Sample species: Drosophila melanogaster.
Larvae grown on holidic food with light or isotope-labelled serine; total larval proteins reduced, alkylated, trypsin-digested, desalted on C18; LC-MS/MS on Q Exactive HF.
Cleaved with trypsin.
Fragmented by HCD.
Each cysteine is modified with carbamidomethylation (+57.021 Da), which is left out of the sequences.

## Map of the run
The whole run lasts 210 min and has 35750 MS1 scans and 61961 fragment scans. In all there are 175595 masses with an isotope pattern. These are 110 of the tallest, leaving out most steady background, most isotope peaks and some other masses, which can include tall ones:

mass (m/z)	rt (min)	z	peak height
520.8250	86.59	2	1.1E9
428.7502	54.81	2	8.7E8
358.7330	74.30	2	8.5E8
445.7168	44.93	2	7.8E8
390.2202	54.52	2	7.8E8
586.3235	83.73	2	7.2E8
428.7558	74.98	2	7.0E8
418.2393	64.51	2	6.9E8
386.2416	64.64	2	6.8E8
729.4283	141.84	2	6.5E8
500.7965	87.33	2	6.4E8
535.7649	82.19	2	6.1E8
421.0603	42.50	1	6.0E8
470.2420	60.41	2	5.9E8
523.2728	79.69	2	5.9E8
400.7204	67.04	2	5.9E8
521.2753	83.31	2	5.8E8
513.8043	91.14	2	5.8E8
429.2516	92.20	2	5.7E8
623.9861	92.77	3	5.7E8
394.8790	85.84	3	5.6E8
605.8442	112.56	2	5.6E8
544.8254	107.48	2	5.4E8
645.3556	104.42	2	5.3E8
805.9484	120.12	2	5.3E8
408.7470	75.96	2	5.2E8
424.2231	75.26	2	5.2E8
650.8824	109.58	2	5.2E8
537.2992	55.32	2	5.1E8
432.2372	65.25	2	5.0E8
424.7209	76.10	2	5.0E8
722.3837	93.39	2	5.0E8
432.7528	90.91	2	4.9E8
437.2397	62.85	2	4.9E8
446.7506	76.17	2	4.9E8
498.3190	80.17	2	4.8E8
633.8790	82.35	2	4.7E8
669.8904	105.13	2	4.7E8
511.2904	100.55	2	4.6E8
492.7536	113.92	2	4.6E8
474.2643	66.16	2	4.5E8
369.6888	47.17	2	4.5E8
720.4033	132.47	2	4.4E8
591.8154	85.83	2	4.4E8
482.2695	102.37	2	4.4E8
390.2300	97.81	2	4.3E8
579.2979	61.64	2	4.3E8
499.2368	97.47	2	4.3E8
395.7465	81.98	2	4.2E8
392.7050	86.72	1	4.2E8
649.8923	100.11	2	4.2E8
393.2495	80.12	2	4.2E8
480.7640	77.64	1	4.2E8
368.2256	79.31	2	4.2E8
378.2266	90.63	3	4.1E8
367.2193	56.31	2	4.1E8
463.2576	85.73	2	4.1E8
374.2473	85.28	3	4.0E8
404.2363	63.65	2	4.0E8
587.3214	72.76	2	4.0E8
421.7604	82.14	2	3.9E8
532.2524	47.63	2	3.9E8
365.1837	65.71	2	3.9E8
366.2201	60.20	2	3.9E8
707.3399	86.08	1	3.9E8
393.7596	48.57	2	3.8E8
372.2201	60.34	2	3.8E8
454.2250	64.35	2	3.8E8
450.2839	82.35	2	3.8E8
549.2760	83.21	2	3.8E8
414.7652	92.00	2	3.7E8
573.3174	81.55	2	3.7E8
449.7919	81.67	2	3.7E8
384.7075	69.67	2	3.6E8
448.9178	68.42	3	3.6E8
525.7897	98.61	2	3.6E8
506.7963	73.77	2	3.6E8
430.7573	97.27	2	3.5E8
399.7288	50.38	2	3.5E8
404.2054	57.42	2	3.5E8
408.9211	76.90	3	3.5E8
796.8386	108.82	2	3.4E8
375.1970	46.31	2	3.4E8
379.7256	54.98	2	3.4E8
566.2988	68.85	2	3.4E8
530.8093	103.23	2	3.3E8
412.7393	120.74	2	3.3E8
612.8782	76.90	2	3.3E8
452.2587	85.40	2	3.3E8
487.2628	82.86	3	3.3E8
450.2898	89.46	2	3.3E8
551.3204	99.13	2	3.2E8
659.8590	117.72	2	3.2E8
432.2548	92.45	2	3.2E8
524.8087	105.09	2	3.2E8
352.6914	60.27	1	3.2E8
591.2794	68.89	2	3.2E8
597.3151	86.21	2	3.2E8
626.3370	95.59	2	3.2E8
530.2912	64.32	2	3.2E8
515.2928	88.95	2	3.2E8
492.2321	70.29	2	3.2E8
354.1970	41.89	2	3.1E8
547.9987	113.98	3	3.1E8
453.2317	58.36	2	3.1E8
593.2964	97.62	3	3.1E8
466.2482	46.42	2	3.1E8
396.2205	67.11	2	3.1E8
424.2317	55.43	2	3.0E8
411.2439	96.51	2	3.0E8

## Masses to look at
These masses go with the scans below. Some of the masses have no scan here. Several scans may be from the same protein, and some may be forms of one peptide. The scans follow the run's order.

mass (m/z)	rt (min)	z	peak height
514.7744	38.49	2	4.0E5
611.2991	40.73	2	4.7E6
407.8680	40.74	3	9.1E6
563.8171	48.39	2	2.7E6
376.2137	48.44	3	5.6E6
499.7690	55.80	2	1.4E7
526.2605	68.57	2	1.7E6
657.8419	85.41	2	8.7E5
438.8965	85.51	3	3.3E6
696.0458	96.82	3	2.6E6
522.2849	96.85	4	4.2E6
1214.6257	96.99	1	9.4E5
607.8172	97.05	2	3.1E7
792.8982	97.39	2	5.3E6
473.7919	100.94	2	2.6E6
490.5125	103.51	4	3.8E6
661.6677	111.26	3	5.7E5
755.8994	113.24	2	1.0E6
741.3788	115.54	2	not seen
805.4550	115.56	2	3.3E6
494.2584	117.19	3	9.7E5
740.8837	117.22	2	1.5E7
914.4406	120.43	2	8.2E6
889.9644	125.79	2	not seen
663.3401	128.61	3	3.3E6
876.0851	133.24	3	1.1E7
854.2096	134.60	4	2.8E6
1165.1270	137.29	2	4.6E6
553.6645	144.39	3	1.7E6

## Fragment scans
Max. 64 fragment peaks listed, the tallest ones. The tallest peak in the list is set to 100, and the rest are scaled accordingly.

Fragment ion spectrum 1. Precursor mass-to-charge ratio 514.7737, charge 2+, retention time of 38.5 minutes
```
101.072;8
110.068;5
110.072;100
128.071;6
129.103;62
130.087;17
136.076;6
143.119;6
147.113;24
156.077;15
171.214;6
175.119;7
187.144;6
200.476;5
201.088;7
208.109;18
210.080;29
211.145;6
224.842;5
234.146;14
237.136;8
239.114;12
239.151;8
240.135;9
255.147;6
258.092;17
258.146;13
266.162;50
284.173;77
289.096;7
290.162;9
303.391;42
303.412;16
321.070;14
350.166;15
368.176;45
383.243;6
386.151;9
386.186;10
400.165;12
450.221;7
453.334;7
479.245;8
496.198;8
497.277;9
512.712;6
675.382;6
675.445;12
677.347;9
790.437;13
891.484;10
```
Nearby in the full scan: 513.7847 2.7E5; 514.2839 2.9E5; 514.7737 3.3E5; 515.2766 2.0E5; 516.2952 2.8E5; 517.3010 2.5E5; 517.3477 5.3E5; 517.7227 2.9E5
Ions assigned:
mz,ion
147.113,y1
234.146,y2
450.221,y4
677.347,y6
790.437,y7
891.484,y8
239.114,b2
290.162,b5(2+)
129.103,y1-H2O
130.087,y1-NH3
101.072,Imm-Q
110.072,Imm-H
Suggested sequence: HTLVQSESK
Probability: 99%
Other contenders: -
Protein: Gamma-butyrobetaine dioxygenase (Dmel\CG14630, Q9W5B5)

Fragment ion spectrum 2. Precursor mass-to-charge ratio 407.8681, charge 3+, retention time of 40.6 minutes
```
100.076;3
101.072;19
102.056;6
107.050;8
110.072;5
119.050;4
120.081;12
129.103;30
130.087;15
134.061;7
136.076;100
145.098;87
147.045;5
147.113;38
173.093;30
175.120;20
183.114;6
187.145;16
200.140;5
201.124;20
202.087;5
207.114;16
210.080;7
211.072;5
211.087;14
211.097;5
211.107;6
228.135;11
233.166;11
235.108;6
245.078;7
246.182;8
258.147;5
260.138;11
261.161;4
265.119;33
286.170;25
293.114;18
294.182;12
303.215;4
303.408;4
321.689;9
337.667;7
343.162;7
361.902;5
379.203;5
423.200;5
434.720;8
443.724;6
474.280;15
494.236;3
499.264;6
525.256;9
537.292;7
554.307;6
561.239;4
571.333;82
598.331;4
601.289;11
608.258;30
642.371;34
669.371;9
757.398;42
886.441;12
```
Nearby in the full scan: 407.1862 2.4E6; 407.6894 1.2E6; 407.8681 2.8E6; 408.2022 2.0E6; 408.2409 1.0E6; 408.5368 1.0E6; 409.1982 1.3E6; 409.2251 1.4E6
Ions assigned:
mz,ion
175.120,y1
303.215,y2
474.280,y4
571.333,y5
286.170,y5(2+)
642.371,y6
321.689,y6(2+)
757.398,y7
379.203,y7(2+)
886.441,y8
443.724,y8(2+)
525.256,y9(2+)
173.093,b2
554.307,y5-NH3
434.720,y8-H2O(2+)
145.098,a2
207.114,internal AY-CO
235.108,internal AY
245.078,internal ED
265.119,internal YE-CO
293.114,internal YE
102.056,Imm-E
136.076,Imm-Y
Suggested sequence: TAYEDAPGNKR
Probability: 99%
Other contenders: -
Protein: Gamma-butyrobetaine dioxygenase (Dmel\CG14630, Q9W5B5)

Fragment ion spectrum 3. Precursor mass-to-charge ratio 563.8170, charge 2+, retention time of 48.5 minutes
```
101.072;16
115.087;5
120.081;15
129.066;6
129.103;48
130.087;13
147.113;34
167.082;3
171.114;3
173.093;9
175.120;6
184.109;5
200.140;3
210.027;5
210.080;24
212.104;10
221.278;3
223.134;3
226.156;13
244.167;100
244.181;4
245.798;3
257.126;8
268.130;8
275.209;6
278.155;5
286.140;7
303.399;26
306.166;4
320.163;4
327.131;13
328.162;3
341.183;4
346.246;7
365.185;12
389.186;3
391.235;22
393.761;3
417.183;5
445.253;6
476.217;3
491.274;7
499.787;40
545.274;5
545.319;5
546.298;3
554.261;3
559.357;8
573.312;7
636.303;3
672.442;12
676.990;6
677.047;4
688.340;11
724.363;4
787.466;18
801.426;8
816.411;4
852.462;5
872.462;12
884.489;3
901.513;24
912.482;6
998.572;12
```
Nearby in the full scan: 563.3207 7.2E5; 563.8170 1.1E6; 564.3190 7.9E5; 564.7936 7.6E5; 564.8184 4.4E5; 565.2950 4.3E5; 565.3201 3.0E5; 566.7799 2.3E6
Ions assigned:
mz,ion
147.113,y1
275.209,y2
346.246,y3
559.357,y5
672.442,y6
787.466,y7
901.513,y8
998.572,y9
499.787,y9(2+)
129.066,b2
129.103,y1-H2O
130.087,y1-NH3
884.489,y8-NH3
491.274,y9-NH3(2+)
101.072,a2
327.131,internal PND
554.261,internal PNDIN
Suggested sequence: GAPNDINVAKK
Probability: 99%
Other contenders: -
Protein: Gamma-butyrobetaine dioxygenase (Dmel\CG14630, Q9W5B5)
Probable co-eluting peptide: AGQAIDQGVNR (2+, m/z 564.79): y1 175.120, b3 257.126, b4 328.162, y4 445.253, y5 573.312, y6 688.340, y7 801.426, y8 872.462

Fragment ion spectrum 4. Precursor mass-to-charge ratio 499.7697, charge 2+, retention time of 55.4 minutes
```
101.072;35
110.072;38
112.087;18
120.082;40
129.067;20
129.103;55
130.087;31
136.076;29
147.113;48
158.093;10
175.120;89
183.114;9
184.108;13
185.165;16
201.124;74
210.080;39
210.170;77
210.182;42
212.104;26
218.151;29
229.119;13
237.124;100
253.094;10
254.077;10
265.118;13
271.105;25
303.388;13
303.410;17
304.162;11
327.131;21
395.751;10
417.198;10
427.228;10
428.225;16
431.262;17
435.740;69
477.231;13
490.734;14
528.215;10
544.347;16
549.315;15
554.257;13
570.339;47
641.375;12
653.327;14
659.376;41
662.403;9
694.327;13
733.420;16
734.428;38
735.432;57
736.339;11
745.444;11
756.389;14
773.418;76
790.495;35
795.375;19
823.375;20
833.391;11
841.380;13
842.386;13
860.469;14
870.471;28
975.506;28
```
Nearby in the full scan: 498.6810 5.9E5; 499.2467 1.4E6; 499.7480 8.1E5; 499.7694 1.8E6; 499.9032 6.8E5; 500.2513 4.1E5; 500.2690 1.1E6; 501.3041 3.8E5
Relative to scan 3, the neutral mass is about 128.09 Da lighter. Recurring here: that scan's b2 and y1. Moved by the same mass: scan 3's y3 to 218.151 (y2 here), y5 to 431.262 (y4 here), y6 to 544.347 (y5 here), y7 to 659.376 (y6 here), y8 to 773.418 (y7 here).
Ions assigned:
mz,ion
147.113,y1
218.151,y2
431.262,y4
544.347,y5
659.376,y6
773.418,y7
870.471,y8
435.740,y8(2+)
129.067,b2
129.103,y1-H2O
130.087,y1-NH3
201.124,y2-NH3
756.389,y7-NH3
427.228,y8-NH3(2+)
101.072,a2
327.131,internal PND
554.257,internal PNDIN
653.327,internal PNDINV
Suggested sequence: GAPNDINVAK
Probability: 99%
Other contenders: -
Protein: Gamma-butyrobetaine dioxygenase (Dmel\CG14630, Q9W5B5)

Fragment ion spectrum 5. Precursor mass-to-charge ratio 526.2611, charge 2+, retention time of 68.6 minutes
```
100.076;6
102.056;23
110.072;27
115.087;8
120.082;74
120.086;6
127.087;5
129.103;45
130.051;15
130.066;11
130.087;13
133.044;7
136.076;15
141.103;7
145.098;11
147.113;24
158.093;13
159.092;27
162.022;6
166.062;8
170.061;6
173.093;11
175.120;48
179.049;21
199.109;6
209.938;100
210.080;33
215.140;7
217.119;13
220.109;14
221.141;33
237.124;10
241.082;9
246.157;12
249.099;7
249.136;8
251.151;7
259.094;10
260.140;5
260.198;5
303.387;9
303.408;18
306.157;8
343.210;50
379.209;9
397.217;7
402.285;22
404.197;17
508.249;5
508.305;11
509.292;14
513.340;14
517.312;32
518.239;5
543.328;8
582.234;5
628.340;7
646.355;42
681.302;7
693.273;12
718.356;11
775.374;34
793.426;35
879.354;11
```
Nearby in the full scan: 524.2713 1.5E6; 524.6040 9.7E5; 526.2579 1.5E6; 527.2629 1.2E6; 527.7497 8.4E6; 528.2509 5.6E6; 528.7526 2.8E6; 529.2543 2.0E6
Ions assigned:
mz,ion
175.120,y1
402.285,y3
517.312,y4
646.355,y5
793.426,y6
397.217,y6(2+)
130.051,b1
259.094,b2
158.093,y1-NH3
628.340,y5-H2O
241.082,b2-H2O
102.056,a1
120.082,Imm-F
Suggested sequence: [Formyl]-TEFEDVKR
Probability: 90%
Other contenders: -
Protein: Gamma-butyrobetaine dioxygenase (Dmel\CG14630, Q9W5B5)

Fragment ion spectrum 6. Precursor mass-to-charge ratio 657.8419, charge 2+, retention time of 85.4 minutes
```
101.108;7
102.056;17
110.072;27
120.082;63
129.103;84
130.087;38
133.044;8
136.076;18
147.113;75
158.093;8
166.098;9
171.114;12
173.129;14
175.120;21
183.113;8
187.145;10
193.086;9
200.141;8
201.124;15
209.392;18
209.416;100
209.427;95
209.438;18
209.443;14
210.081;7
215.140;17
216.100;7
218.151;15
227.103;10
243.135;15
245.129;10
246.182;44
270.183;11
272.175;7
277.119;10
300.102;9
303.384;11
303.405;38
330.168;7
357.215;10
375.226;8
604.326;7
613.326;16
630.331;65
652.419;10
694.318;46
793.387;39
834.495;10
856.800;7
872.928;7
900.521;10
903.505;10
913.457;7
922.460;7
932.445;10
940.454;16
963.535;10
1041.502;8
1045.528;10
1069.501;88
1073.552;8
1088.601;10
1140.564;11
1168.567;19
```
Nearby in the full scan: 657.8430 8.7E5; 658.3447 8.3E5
Ions assigned:
mz,ion
147.113,y1
246.182,y2
375.226,y3
694.318,b6
793.387,b7
940.454,b8
1069.501,b9
1168.567,b10
129.103,y1-H2O
130.087,y1-NH3
357.215,y3-H2O
1140.564,y10-H2O
1041.502,a9
101.108,Imm-K
102.056,Imm-E
120.082,Imm-F
136.076,Imm-Y
Suggested sequence: RTTYGDVFEVK
Probability: 98%
Other contenders: -
Protein: Gamma-butyrobetaine dioxygenase (Dmel\CG14630, Q9W5B5)

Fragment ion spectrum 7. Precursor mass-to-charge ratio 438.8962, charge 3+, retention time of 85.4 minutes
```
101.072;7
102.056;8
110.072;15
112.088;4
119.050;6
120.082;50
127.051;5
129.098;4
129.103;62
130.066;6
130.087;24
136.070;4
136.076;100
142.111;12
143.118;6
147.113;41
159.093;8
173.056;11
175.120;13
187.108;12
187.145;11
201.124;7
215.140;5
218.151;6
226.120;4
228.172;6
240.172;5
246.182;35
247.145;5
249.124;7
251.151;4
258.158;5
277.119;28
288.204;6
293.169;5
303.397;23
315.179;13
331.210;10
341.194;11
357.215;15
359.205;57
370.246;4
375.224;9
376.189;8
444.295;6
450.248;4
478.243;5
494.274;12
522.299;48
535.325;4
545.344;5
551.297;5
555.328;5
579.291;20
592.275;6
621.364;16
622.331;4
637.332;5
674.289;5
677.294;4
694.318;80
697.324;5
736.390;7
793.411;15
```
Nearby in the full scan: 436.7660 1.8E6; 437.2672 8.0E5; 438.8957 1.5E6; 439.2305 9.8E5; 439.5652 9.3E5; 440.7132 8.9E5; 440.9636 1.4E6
The same neutral mass as scan 6, at another charge and at about the same time. Shared peaks include scan 6's b6, y1, y2 and y3.
Ions assigned:
mz,ion
147.113,y1
246.182,y2
375.224,y3
522.299,y4
621.364,y5
736.390,y6
793.411,y7
258.158,b2
359.205,b3
579.291,b5
694.318,b6
129.103,y1-H2O
130.087,y1-NH3
228.172,y2-H2O
357.215,y3-H2O
341.194,b3-H2O
677.294,b6-NH3
331.210,a3
551.297,a5
173.056,internal GD
247.145,internal VF
249.124,internal FE-CO
277.119,internal FE
376.189,internal VFE
102.056,Imm-E
112.088,Imm-R-NH3
120.082,Imm-F
136.076,Imm-Y
Suggested sequence: RTTYGDVFEVK
Probability: 99%
Other contenders: -
Protein: Gamma-butyrobetaine dioxygenase (Dmel\CG14630, Q9W5B5)

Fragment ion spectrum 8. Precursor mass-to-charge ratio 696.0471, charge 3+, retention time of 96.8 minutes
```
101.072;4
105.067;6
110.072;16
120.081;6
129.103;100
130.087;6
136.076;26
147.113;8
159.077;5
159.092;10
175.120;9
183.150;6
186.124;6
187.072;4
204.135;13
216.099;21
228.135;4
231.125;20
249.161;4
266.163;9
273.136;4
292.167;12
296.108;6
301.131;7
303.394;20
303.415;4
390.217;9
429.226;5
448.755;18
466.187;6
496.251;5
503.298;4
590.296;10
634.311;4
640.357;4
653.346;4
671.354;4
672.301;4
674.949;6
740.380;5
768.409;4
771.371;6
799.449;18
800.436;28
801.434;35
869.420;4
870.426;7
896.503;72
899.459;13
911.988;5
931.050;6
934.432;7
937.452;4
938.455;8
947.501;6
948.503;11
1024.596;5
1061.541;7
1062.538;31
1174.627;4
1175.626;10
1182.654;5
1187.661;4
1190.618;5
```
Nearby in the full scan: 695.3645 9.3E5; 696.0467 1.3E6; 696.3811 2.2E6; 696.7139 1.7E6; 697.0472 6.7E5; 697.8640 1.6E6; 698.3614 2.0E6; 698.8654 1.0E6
Ions assigned:
mz,ion
147.113,y1
204.135,y2
390.217,y3
503.298,y4
799.449,y7
896.503,y8
448.755,y8(2+)
1024.596,y9
1187.661,y10
266.163,b2
429.226,b3
671.354,b5
899.459,b7
1062.538,b8
1190.618,b9
129.103,y1-H2O
130.087,y1-NH3
186.124,y2-H2O
653.346,b5-H2O
101.072,Imm-Q
110.072,Imm-H
136.076,Imm-Y
159.092,Imm-W
Suggested sequence: KHYLEEVYKPPAQLWGK
Probability: 99%
Other contenders: -
Protein: Gamma-butyrobetaine dioxygenase (Dmel\CG14630, Q9W5B5)
Probable co-eluting peptide: SQINFPIGGATER (2+, m/z 695.36): y1 175.120, b2 216.099, b5 590.296, b7 800.436, y9 947.501, y10 1061.541, y11 1174.627

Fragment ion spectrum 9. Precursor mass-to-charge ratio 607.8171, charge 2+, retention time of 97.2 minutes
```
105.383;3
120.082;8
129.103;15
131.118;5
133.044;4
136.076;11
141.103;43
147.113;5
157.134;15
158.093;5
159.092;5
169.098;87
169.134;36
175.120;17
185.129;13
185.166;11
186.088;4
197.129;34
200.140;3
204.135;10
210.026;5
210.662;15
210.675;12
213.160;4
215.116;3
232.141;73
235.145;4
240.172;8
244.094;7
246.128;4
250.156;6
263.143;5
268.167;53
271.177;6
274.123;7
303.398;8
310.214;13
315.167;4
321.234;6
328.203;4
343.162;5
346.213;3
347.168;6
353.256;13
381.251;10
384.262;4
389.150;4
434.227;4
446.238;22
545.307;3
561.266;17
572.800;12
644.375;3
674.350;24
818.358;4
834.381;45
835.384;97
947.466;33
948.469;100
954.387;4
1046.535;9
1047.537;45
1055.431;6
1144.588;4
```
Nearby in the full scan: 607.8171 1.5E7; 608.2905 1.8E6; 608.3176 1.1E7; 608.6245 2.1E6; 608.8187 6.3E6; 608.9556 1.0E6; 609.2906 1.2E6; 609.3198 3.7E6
Ions assigned:
mz,ion
175.120,y1
232.141,y2
347.168,y3
446.238,y4
561.266,y5
674.350,y6
834.381,y7
947.466,y8
1046.535,y9
169.098,b2
268.167,b3
381.251,b4
158.093,y1-NH3
215.116,y2-NH3
250.156,b3-H2O
141.103,a2
240.172,a3
353.256,a4
169.134,internal PV-CO
185.166,internal VI-CO
197.129,internal PV
213.160,internal VI
246.128,internal IC-CO
274.123,internal IC
310.214,internal PVI
389.150,internal CLD
133.044,Imm-C(cam)
Suggested sequence: APVICLDVDGR
Probability: 99%
Other contenders: -
Protein: Gamma-butyrobetaine dioxygenase (Dmel\CG14630, Q9W5B5)

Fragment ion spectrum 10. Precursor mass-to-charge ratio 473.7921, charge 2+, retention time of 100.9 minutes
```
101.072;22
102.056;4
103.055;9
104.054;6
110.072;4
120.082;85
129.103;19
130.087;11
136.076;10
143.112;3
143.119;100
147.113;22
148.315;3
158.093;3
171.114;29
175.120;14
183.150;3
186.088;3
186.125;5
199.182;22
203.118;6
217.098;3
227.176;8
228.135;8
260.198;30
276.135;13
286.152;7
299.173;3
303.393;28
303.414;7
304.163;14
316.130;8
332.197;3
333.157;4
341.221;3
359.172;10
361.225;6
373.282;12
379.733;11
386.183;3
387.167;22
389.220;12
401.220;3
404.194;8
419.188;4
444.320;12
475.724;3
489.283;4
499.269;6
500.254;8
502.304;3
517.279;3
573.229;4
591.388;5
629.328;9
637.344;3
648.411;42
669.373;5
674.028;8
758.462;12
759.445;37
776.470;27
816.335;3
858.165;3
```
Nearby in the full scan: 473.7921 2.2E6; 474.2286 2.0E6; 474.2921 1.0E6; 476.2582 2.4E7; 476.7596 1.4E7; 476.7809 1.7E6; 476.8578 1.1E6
Ions assigned:
mz,ion
147.113,y1
260.198,y2
373.282,y3
444.320,y4
591.388,y5
648.411,y6
776.470,y7
171.114,b2
299.173,b3
129.103,y1-H2O
130.087,y1-NH3
759.445,y7-NH3
669.373,b7-H2O
143.119,a2
158.093,internal QG-CO
186.088,internal QG
199.182,internal IL-CO
227.176,internal IL
228.135,internal VQ
276.135,internal GFA
332.197,internal FAI
333.157,internal QGF
389.220,internal GFAI
404.194,internal QGFA
101.072,Imm-Q
120.082,Imm-F
Suggested sequence: AVQGFAILK
Probability: 99%
Other contenders: -
Protein: Gamma-butyrobetaine dioxygenase (Dmel\CG14630, Q9W5B5)

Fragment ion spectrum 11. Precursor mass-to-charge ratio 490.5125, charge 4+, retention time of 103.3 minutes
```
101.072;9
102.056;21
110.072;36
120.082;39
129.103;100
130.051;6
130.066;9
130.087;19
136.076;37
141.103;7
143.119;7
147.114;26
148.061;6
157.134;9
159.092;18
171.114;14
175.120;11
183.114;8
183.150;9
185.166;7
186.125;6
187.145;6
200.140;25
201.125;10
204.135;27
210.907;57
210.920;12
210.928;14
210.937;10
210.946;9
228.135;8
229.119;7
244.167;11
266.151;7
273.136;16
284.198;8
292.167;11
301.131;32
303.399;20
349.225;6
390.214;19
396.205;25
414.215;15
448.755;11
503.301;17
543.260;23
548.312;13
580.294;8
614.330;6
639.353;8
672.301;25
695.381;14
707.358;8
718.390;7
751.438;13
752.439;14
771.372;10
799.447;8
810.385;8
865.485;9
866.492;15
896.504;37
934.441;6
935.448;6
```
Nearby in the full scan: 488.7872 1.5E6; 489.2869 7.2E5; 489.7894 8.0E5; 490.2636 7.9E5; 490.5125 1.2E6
Ions assigned:
mz,ion
147.114,y1
204.135,y2
390.214,y3
503.301,y4
799.447,y7
896.504,y8
448.755,y8(2+)
301.131,b2
414.215,b3
543.260,b4
672.301,b5
771.372,b6
934.441,b7
580.294,b9(2+)
129.103,y1-H2O
130.087,y1-NH3
186.125,y2-H2O
614.330,y5-NH3
396.205,b3-H2O
273.136,a2
201.125,internal EV-CO
229.119,internal EV
266.151,internal PPA
292.167,internal YK
101.072,Imm-Q
102.056,Imm-E
110.072,Imm-H
136.076,Imm-Y
159.092,Imm-W
935.448,b7 isotope
Suggested sequence: HYLEEVYKPPAQLWGK as its M+1 isotope
Probability: 99%
Other contenders: -
Protein: Gamma-butyrobetaine dioxygenase (Dmel\CG14630, Q9W5B5)

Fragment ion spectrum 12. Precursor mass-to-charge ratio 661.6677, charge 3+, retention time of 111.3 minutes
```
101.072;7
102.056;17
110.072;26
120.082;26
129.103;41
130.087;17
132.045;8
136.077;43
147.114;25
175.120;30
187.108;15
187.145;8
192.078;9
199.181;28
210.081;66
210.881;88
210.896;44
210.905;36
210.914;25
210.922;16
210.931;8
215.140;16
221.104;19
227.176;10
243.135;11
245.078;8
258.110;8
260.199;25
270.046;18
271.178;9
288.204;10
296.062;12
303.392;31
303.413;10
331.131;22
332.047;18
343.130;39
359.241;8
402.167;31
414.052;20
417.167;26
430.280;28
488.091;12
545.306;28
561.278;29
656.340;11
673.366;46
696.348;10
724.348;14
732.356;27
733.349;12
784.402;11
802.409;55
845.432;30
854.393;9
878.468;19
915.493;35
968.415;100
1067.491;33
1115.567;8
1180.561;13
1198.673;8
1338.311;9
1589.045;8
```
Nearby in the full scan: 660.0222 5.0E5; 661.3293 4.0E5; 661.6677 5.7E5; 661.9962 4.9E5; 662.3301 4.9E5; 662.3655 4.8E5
Ions assigned:
mz,ion
175.120,y1
288.204,y2
359.241,y3
430.280,y4
545.306,y5
673.366,y6
802.409,y7
915.493,y8
561.278,b4
724.348,b5
968.415,b7
1067.491,b8
1180.561,b9
271.178,y2-NH3
656.340,y6-NH3
784.402,y7-H2O
696.348,a5
258.110,internal DAA
101.072,Imm-Q
102.056,Imm-E
120.082,Imm-F
136.077,Imm-Y
Suggested sequence: REFQYEDVLEQDAALR as its M+1 isotope
Probability: 90%
Other contenders: -
Protein: Gamma-butyrobetaine dioxygenase (Dmel\CG14630, Q9W5B5)

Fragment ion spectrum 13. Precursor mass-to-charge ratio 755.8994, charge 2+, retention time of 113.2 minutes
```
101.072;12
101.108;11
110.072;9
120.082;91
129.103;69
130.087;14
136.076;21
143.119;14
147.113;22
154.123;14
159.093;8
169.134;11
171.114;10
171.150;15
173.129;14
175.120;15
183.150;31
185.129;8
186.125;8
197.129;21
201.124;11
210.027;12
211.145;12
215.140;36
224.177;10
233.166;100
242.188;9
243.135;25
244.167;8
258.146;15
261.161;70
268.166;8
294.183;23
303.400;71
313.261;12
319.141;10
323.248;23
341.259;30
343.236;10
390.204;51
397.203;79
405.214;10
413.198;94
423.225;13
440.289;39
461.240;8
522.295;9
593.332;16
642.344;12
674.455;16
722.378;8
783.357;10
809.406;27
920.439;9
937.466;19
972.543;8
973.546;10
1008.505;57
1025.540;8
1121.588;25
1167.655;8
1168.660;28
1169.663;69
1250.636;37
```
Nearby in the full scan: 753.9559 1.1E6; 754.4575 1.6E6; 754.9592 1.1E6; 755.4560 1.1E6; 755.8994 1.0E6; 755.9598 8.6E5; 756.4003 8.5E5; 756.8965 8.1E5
Ions assigned:
mz,ion
147.113,y1
294.183,y2
423.225,y3
522.295,y4
593.332,y5
722.378,y6
809.406,y7
937.466,y8
1008.505,y9
1121.588,y10
1250.636,y11
261.161,b2
390.204,b3
129.103,y1-H2O
130.087,y1-NH3
405.214,y3-H2O
920.439,y8-NH3
233.166,a2
101.072,Imm-Q
101.108,Imm-K
120.082,Imm-F
Suggested sequence: FLEIAQSEAVEFK
Probability: 99%
Other contenders: -
Protein: Gamma-butyrobetaine dioxygenase (Dmel\CG14630, Q9W5B5)

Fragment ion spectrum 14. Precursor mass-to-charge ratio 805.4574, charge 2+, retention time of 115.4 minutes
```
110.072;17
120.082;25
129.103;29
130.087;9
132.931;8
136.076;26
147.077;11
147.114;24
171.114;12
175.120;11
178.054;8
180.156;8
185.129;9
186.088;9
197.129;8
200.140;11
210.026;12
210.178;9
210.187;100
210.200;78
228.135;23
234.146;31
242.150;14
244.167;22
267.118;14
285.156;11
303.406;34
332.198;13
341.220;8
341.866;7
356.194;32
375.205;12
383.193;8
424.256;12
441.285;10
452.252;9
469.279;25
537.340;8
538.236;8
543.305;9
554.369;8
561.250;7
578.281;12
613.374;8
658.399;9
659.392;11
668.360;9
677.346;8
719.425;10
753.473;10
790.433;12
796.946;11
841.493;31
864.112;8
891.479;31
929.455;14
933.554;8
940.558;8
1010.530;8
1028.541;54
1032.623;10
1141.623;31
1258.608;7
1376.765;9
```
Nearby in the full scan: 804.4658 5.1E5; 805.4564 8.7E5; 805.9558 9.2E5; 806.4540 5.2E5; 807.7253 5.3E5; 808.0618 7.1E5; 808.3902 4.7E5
Compared with scan 1, this peptide measures about 581.37 Da heavier. Shared peaks include scan 1's y1, y2, y6, y7 and y8.
Ions assigned:
mz,ion
147.114,y1
234.146,y2
578.281,y5
677.346,y6
790.433,y7
891.479,y8
1028.541,y9
1141.623,y10
242.150,b3
356.194,b4
469.279,b5
719.425,b7
933.554,b9
1032.623,b10
1376.765,b13
129.103,y1-H2O
130.087,y1-NH3
561.250,y5-NH3
1010.530,y9-H2O
452.252,b5-NH3
441.285,a5
796.946,precursor-NH3(2+)
285.156,internal GIN
341.220,internal INI
110.072,Imm-H
Suggested sequence: AGINILHTLVQSESK
Probability: 90%
Other contenders: -
Protein: Gamma-butyrobetaine dioxygenase (Dmel\CG14630, Q9W5B5)

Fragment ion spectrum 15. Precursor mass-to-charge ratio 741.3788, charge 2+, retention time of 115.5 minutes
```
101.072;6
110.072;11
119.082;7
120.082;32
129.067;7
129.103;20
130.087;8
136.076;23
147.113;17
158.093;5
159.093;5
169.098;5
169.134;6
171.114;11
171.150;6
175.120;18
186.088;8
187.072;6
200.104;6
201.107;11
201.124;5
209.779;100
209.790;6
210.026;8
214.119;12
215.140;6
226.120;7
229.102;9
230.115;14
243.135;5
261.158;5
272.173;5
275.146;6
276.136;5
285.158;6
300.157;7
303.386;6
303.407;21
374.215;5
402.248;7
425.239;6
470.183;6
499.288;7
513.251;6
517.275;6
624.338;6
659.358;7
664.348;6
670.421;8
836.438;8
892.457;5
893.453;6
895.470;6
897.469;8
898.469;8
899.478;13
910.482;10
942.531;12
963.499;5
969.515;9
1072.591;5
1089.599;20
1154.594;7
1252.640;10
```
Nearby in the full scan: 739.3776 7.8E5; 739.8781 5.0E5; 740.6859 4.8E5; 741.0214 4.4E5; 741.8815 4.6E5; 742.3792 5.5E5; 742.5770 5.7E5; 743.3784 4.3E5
Ions assigned:
mz,ion
175.120,y1
402.248,y3
517.275,y4
664.348,y5
910.482,y7
1252.640,y11
230.115,b2
158.093,y1-NH3
893.453,y7-NH3
101.072,Imm-Q
120.082,Imm-F
Suggested sequence: TQAGDVFVFN[Deamidated]NLR
Probability: 95%
Other contenders: -
Protein: Gamma-butyrobetaine dioxygenase (Dmel\CG14630, Q9W5B5)

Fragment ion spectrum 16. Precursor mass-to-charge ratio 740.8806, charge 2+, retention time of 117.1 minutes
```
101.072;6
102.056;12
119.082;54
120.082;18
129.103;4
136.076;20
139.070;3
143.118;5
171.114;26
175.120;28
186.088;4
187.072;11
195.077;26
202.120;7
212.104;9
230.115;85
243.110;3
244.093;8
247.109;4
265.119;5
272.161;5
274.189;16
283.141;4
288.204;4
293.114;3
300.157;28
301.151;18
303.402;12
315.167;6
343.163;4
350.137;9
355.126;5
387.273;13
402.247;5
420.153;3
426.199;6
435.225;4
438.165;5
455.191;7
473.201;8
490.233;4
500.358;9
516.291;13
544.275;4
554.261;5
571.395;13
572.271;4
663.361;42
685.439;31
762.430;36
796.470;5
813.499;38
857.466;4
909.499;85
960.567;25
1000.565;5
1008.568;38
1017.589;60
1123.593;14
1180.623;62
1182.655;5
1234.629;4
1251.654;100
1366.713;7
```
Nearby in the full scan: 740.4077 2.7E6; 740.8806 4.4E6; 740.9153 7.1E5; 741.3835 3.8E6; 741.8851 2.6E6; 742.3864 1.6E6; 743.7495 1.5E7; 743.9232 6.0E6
Against scan 15, this peptide measures about 1.00 Da lighter. Recurring here: that scan's b2, y1 and y3. Shifted by that mass: scan 15's y4 to 516.291, y5 to 663.361, y7 to 909.499, y11 to 1251.654.
Ions assigned:
mz,ion
175.120,y1
288.204,y2
402.247,y3
516.291,y4
663.361,y5
762.430,y6
909.499,y7
1008.568,y8
1123.593,y9
1180.623,y10
1251.654,y11
230.115,b2
301.151,b3
473.201,b5
572.271,b6
1234.629,y11-NH3
212.104,b2-H2O
283.141,b3-H2O
455.191,b5-H2O
554.261,b6-H2O
202.120,a2
544.275,a6
244.093,internal AGD
343.163,internal AGDV
101.072,Imm-Q
120.082,Imm-F
Suggested sequence: TQAGDVFVFNNLR
Probability: 90%
Other contenders: -
Protein: Gamma-butyrobetaine dioxygenase (Dmel\CG14630, Q9W5B5)
Probable co-eluting peptide: LGEYGFQNALIVR (2+, m/z 740.41): b2 171.114, y2 274.189, b3 300.157, y3 387.273, y4 500.358, y5 571.395, y6 685.439, y7 813.499, y8 960.567, y9 1017.589, y12 1366.713

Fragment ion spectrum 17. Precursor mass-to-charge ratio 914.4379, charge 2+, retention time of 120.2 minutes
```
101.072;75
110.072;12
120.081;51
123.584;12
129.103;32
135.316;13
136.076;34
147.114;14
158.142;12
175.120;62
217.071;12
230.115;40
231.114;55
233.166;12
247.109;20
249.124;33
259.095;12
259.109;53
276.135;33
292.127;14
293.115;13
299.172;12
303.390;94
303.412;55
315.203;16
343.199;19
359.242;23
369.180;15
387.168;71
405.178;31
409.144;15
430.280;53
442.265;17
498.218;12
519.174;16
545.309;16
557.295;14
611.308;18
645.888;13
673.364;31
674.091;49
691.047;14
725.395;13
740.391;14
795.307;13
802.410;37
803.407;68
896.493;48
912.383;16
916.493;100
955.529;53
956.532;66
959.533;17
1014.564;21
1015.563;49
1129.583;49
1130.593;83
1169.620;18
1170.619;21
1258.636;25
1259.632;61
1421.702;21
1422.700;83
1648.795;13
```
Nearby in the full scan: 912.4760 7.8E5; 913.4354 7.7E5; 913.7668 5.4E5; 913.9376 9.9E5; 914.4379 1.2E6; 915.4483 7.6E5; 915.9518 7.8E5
Ions assigned:
mz,ion
175.120,y1
359.242,y3
430.280,y4
545.309,y5
673.364,y6
802.410,y7
1014.564,y9
1129.583,y10
1258.636,y11
1421.702,y12
405.178,b3
259.109,b2-H2O
387.168,b3-H2O
249.124,a2
101.072,Imm-Q
120.081,Imm-F
136.076,Imm-Y
803.407,y7 isotope
1015.563,y9 isotope
1130.593,y10 isotope
1259.632,y11 isotope
1422.700,y12 isotope
Suggested sequence: EFQYEDVLEQDAALR as its M+2 isotope
Probability: 99%
Other contenders: -
Protein: Gamma-butyrobetaine dioxygenase (Dmel\CG14630, Q9W5B5)

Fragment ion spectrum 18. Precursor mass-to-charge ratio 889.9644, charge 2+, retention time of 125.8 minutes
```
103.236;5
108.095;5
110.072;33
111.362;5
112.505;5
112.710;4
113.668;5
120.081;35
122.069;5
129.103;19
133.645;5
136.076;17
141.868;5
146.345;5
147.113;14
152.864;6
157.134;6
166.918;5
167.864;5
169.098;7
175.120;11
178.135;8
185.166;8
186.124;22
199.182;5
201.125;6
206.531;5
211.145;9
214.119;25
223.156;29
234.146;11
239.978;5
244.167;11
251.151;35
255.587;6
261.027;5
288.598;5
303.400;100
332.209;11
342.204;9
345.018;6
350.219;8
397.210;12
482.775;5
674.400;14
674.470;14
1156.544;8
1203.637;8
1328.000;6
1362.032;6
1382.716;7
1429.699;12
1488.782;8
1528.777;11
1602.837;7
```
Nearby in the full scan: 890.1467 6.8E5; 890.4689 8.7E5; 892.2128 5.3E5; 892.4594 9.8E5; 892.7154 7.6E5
Ions assigned:
mz,ion
147.113,y1
234.146,y2
397.210,y3
1429.699,y12
1528.777,y13
251.151,b2
350.219,b3
1156.544,b10
1382.716,b12
129.103,y1-H2O
332.209,b3-H2O
223.156,a2
342.204,internal DII
110.072,Imm-H
136.076,Imm-Y
Suggested sequence: HLVGAYVDWDIIYSK
Probability: 90%
Other contenders: -
Protein: Gamma-butyrobetaine dioxygenase (Dmel\CG14630, Q9W5B5)

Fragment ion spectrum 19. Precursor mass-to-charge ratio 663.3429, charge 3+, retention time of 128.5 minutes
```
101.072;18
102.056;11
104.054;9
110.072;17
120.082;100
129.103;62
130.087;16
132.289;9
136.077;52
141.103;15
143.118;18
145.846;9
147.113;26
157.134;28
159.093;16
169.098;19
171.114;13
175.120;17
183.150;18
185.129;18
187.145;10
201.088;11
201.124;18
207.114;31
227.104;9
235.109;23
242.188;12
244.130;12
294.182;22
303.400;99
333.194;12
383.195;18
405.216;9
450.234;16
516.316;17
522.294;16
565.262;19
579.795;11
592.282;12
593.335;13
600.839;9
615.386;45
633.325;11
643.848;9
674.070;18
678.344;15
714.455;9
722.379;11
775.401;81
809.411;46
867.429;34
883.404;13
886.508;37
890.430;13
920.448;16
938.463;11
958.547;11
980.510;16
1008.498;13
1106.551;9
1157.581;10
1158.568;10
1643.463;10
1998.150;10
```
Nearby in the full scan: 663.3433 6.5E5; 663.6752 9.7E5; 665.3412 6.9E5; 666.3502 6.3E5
Against scan 13, this peptide measures about 477.22 Da heavier. The peaks in common include scan 13's y1, y2, y4, y5, y6, y7 and y9. Shifted by that mass: that scan's b3 to 867.429 (b7 here).
Ions assigned:
mz,ion
147.113,y1
294.182,y2
522.294,y4
593.335,y5
722.379,y6
809.411,y7
1008.498,y9
235.109,b2
867.429,b7
980.510,b8
129.103,y1-H2O
130.087,y1-NH3
405.216,y3-H2O
920.448,y8-NH3
207.114,a2
101.072,Imm-Q
102.056,Imm-E
120.082,Imm-F
136.077,Imm-Y
Suggested sequence: AYDKFLEIAQSEAVEFK
Probability: 99%
Other contenders: -
Protein: Gamma-butyrobetaine dioxygenase (Dmel\CG14630, Q9W5B5)

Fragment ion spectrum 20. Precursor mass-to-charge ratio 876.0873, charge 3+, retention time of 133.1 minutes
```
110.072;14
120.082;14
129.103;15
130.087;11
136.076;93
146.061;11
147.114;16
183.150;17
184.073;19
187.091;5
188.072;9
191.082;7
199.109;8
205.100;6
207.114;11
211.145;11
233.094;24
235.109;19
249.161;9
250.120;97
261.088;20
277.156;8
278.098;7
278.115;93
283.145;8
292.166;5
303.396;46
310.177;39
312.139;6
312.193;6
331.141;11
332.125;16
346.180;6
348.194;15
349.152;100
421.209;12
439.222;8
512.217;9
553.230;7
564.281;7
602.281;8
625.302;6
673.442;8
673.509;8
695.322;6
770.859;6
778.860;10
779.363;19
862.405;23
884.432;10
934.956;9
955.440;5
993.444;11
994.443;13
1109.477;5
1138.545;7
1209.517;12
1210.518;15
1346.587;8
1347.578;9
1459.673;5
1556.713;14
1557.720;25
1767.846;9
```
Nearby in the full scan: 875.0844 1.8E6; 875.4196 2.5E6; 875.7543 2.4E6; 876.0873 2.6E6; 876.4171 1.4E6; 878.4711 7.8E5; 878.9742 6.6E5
Ions assigned:
mz,ion
147.114,y1
310.177,y2
439.222,y3
602.281,y4
862.405,y6
993.444,y7
1209.517,y9
1346.587,y10
1459.673,y11
1556.713,y12
778.860,y12(2+)
278.115,b2
349.152,b3
512.217,b4
625.302,b5
129.103,y1-H2O
130.087,y1-NH3
292.166,y2-H2O
421.209,y3-H2O
261.088,b2-NH3
331.141,b3-H2O
332.125,b3-NH3
250.120,a2
183.150,internal PL-CO
199.109,internal TP
207.114,internal YA-CO
211.145,internal PL
235.109,internal YA
249.161,internal YL-CO
277.156,internal YL
312.193,internal TPL
346.180,internal LMT
348.194,internal AYL
553.230,internal PYYE
564.281,internal PLHTD
695.322,internal PLHTDM
110.072,Imm-H
136.076,Imm-Y
779.363,y12(2+) isotope
994.443,y7 isotope
1210.518,y9 isotope
1347.578,y10 isotope
1557.720,y12 isotope
Suggested sequence: NYAYLMTPLPLHTDMPYYEYK as its M+3 isotope
Probability: 99%
Other contenders: -
Protein: Gamma-butyrobetaine dioxygenase (Dmel\CG14630, Q9W5B5)

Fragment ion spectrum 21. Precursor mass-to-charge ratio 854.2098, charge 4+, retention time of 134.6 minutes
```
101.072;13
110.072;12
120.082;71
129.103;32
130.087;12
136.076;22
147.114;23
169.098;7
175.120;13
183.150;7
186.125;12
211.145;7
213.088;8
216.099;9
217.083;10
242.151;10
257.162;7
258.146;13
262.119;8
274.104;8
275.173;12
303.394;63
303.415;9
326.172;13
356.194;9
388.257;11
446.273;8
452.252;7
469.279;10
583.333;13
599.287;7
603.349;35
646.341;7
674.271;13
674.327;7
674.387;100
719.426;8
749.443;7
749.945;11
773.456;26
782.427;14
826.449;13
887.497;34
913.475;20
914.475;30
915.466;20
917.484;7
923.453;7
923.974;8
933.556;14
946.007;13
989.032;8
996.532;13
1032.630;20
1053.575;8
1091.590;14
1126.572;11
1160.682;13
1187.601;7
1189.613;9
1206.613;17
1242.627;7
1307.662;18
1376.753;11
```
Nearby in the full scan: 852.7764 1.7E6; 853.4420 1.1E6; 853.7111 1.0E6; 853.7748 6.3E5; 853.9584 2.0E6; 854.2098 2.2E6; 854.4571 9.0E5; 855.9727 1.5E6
Ions assigned:
mz,ion
147.114,y1
275.173,y2
388.257,y3
603.349,y5
674.387,y6
773.456,y7
887.497,y8
1091.590,y10
1206.613,y11
1307.662,y12
1126.572,y22(2+)
242.151,b3
356.194,b4
469.279,b5
719.426,b7
933.556,b9
1032.630,b10
1160.682,b11
1376.753,b13
946.007,b19(2+)
996.532,b20(2+)
1189.613,b24(2+)
913.475,b27(3+)
129.103,y1-H2O
130.087,y1-NH3
257.162,y2-H2O
258.146,y2-NH3
452.252,b5-NH3
101.072,a2
186.125,internal KG
216.099,internal QS
217.083,internal SE
262.119,internal FN
274.104,internal TDG
110.072,Imm-H
120.082,Imm-F
Suggested sequence: AGINILHTLVQSESKGGANTLTDGFNVASQLQK as its M+2 isotope
Probability: 99%
Other contenders: -
Protein: Gamma-butyrobetaine dioxygenase (Dmel\CG14630, Q9W5B5)

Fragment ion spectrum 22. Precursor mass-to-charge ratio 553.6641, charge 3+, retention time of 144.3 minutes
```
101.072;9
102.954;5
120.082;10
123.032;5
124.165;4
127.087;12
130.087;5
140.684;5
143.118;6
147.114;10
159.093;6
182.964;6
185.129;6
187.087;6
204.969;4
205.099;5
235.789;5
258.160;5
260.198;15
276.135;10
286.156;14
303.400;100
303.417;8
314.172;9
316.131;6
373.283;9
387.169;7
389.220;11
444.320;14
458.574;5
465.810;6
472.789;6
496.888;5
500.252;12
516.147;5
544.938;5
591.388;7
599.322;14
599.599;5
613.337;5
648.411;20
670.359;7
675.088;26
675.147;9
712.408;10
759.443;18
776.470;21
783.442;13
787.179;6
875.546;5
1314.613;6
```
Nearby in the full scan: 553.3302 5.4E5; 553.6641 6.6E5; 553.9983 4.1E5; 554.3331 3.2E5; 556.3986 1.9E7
Ions assigned:
mz,ion
147.114,y1
260.198,y2
373.283,y3
444.320,y4
591.388,y5
648.411,y6
776.470,y7
875.546,y8
286.156,b2
599.322,b5
712.408,b6
783.442,b7
130.087,y1-NH3
759.443,y7-NH3
258.160,a2
276.135,internal GFA
314.172,internal LEA
389.220,internal GFAI
500.252,internal WLEA
101.072,Imm-Q
120.082,Imm-F
159.093,Imm-W
Suggested sequence: VWLEALAVQGFAILK as its M+1 isotope
Probability: 99%
Other contenders: -
Protein: Gamma-butyrobetaine dioxygenase (Dmel\CG14630, Q9W5B5)

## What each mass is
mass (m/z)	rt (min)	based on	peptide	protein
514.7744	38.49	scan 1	HTLVQSESK	Gamma-butyrobetaine dioxygenase (Q9W5B5)
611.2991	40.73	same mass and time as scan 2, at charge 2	TAYEDAPGNKR	Gamma-butyrobetaine dioxygenase (Q9W5B5)
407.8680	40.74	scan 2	TAYEDAPGNKR	Gamma-butyrobetaine dioxygenase (Q9W5B5)
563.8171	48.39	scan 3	GAPNDINVAKK	Gamma-butyrobetaine dioxygenase (Q9W5B5)
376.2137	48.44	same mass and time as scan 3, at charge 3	GAPNDINVAKK	Gamma-butyrobetaine dioxygenase (Q9W5B5)
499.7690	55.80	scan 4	GAPNDINVAK	Gamma-butyrobetaine dioxygenase (Q9W5B5)
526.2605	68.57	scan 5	[Formyl]-TEFEDVKR	Gamma-butyrobetaine dioxygenase (Q9W5B5)
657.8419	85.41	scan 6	RTTYGDVFEVK	Gamma-butyrobetaine dioxygenase (Q9W5B5)
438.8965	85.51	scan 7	RTTYGDVFEVK	Gamma-butyrobetaine dioxygenase (Q9W5B5)
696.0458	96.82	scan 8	KHYLEEVYKPPAQLWGK	Gamma-butyrobetaine dioxygenase (Q9W5B5)
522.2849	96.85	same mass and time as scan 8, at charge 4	KHYLEEVYKPPAQLWGK	Gamma-butyrobetaine dioxygenase (Q9W5B5)
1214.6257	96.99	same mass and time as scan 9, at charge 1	APVICLDVDGR	Gamma-butyrobetaine dioxygenase (Q9W5B5)
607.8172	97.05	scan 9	APVICLDVDGR	Gamma-butyrobetaine dioxygenase (Q9W5B5)
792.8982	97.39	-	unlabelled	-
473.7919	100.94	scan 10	AVQGFAILK	Gamma-butyrobetaine dioxygenase (Q9W5B5)
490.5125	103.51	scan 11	HYLEEVYKPPAQLWGK as its M+1 isotope	Gamma-butyrobetaine dioxygenase (Q9W5B5)
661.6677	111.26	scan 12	REFQYEDVLEQDAALR as its M+1 isotope	Gamma-butyrobetaine dioxygenase (Q9W5B5)
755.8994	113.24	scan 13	FLEIAQSEAVEFK	Gamma-butyrobetaine dioxygenase (Q9W5B5)
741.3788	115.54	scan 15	TQAGDVFVFN[Deamidated]NLR	Gamma-butyrobetaine dioxygenase (Q9W5B5)
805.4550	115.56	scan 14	AGINILHTLVQSESK	Gamma-butyrobetaine dioxygenase (Q9W5B5)
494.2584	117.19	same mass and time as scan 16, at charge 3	TQAGDVFVFNNLR	Gamma-butyrobetaine dioxygenase (Q9W5B5)
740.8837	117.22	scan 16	TQAGDVFVFNNLR	Gamma-butyrobetaine dioxygenase (Q9W5B5)
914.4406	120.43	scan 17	EFQYEDVLEQDAALR as its M+2 isotope	Gamma-butyrobetaine dioxygenase (Q9W5B5)
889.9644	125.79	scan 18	HLVGAYVDWDIIYSK	Gamma-butyrobetaine dioxygenase (Q9W5B5)
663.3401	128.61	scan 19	AYDKFLEIAQSEAVEFK	Gamma-butyrobetaine dioxygenase (Q9W5B5)
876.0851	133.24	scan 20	NYAYLMTPLPLHTDMPYYEYK as its M+3 isotope	Gamma-butyrobetaine dioxygenase (Q9W5B5)
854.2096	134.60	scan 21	AGINILHTLVQSESKGGANTLTDGFNVASQLQK as its M+2 isotope	Gamma-butyrobetaine dioxygenase (Q9W5B5)
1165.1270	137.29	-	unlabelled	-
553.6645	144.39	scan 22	VWLEALAVQGFAILK as its M+1 isotope	Gamma-butyrobetaine dioxygenase (Q9W5B5)

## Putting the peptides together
- Scans 1, 2, 3, 4, 5, 6, 7, 8, 9, 10, 11, 12, 13, 14, 15, 16, 17, 18, 19, 20, 21 and 22: 20 peptides of Gamma-butyrobetaine dioxygenase (Dmel\CG14630, Q9W5B5). These scans cover residues 117-182, 192-202, 209-262, 297-307, 335-364 and 370-395 of its 406 residues.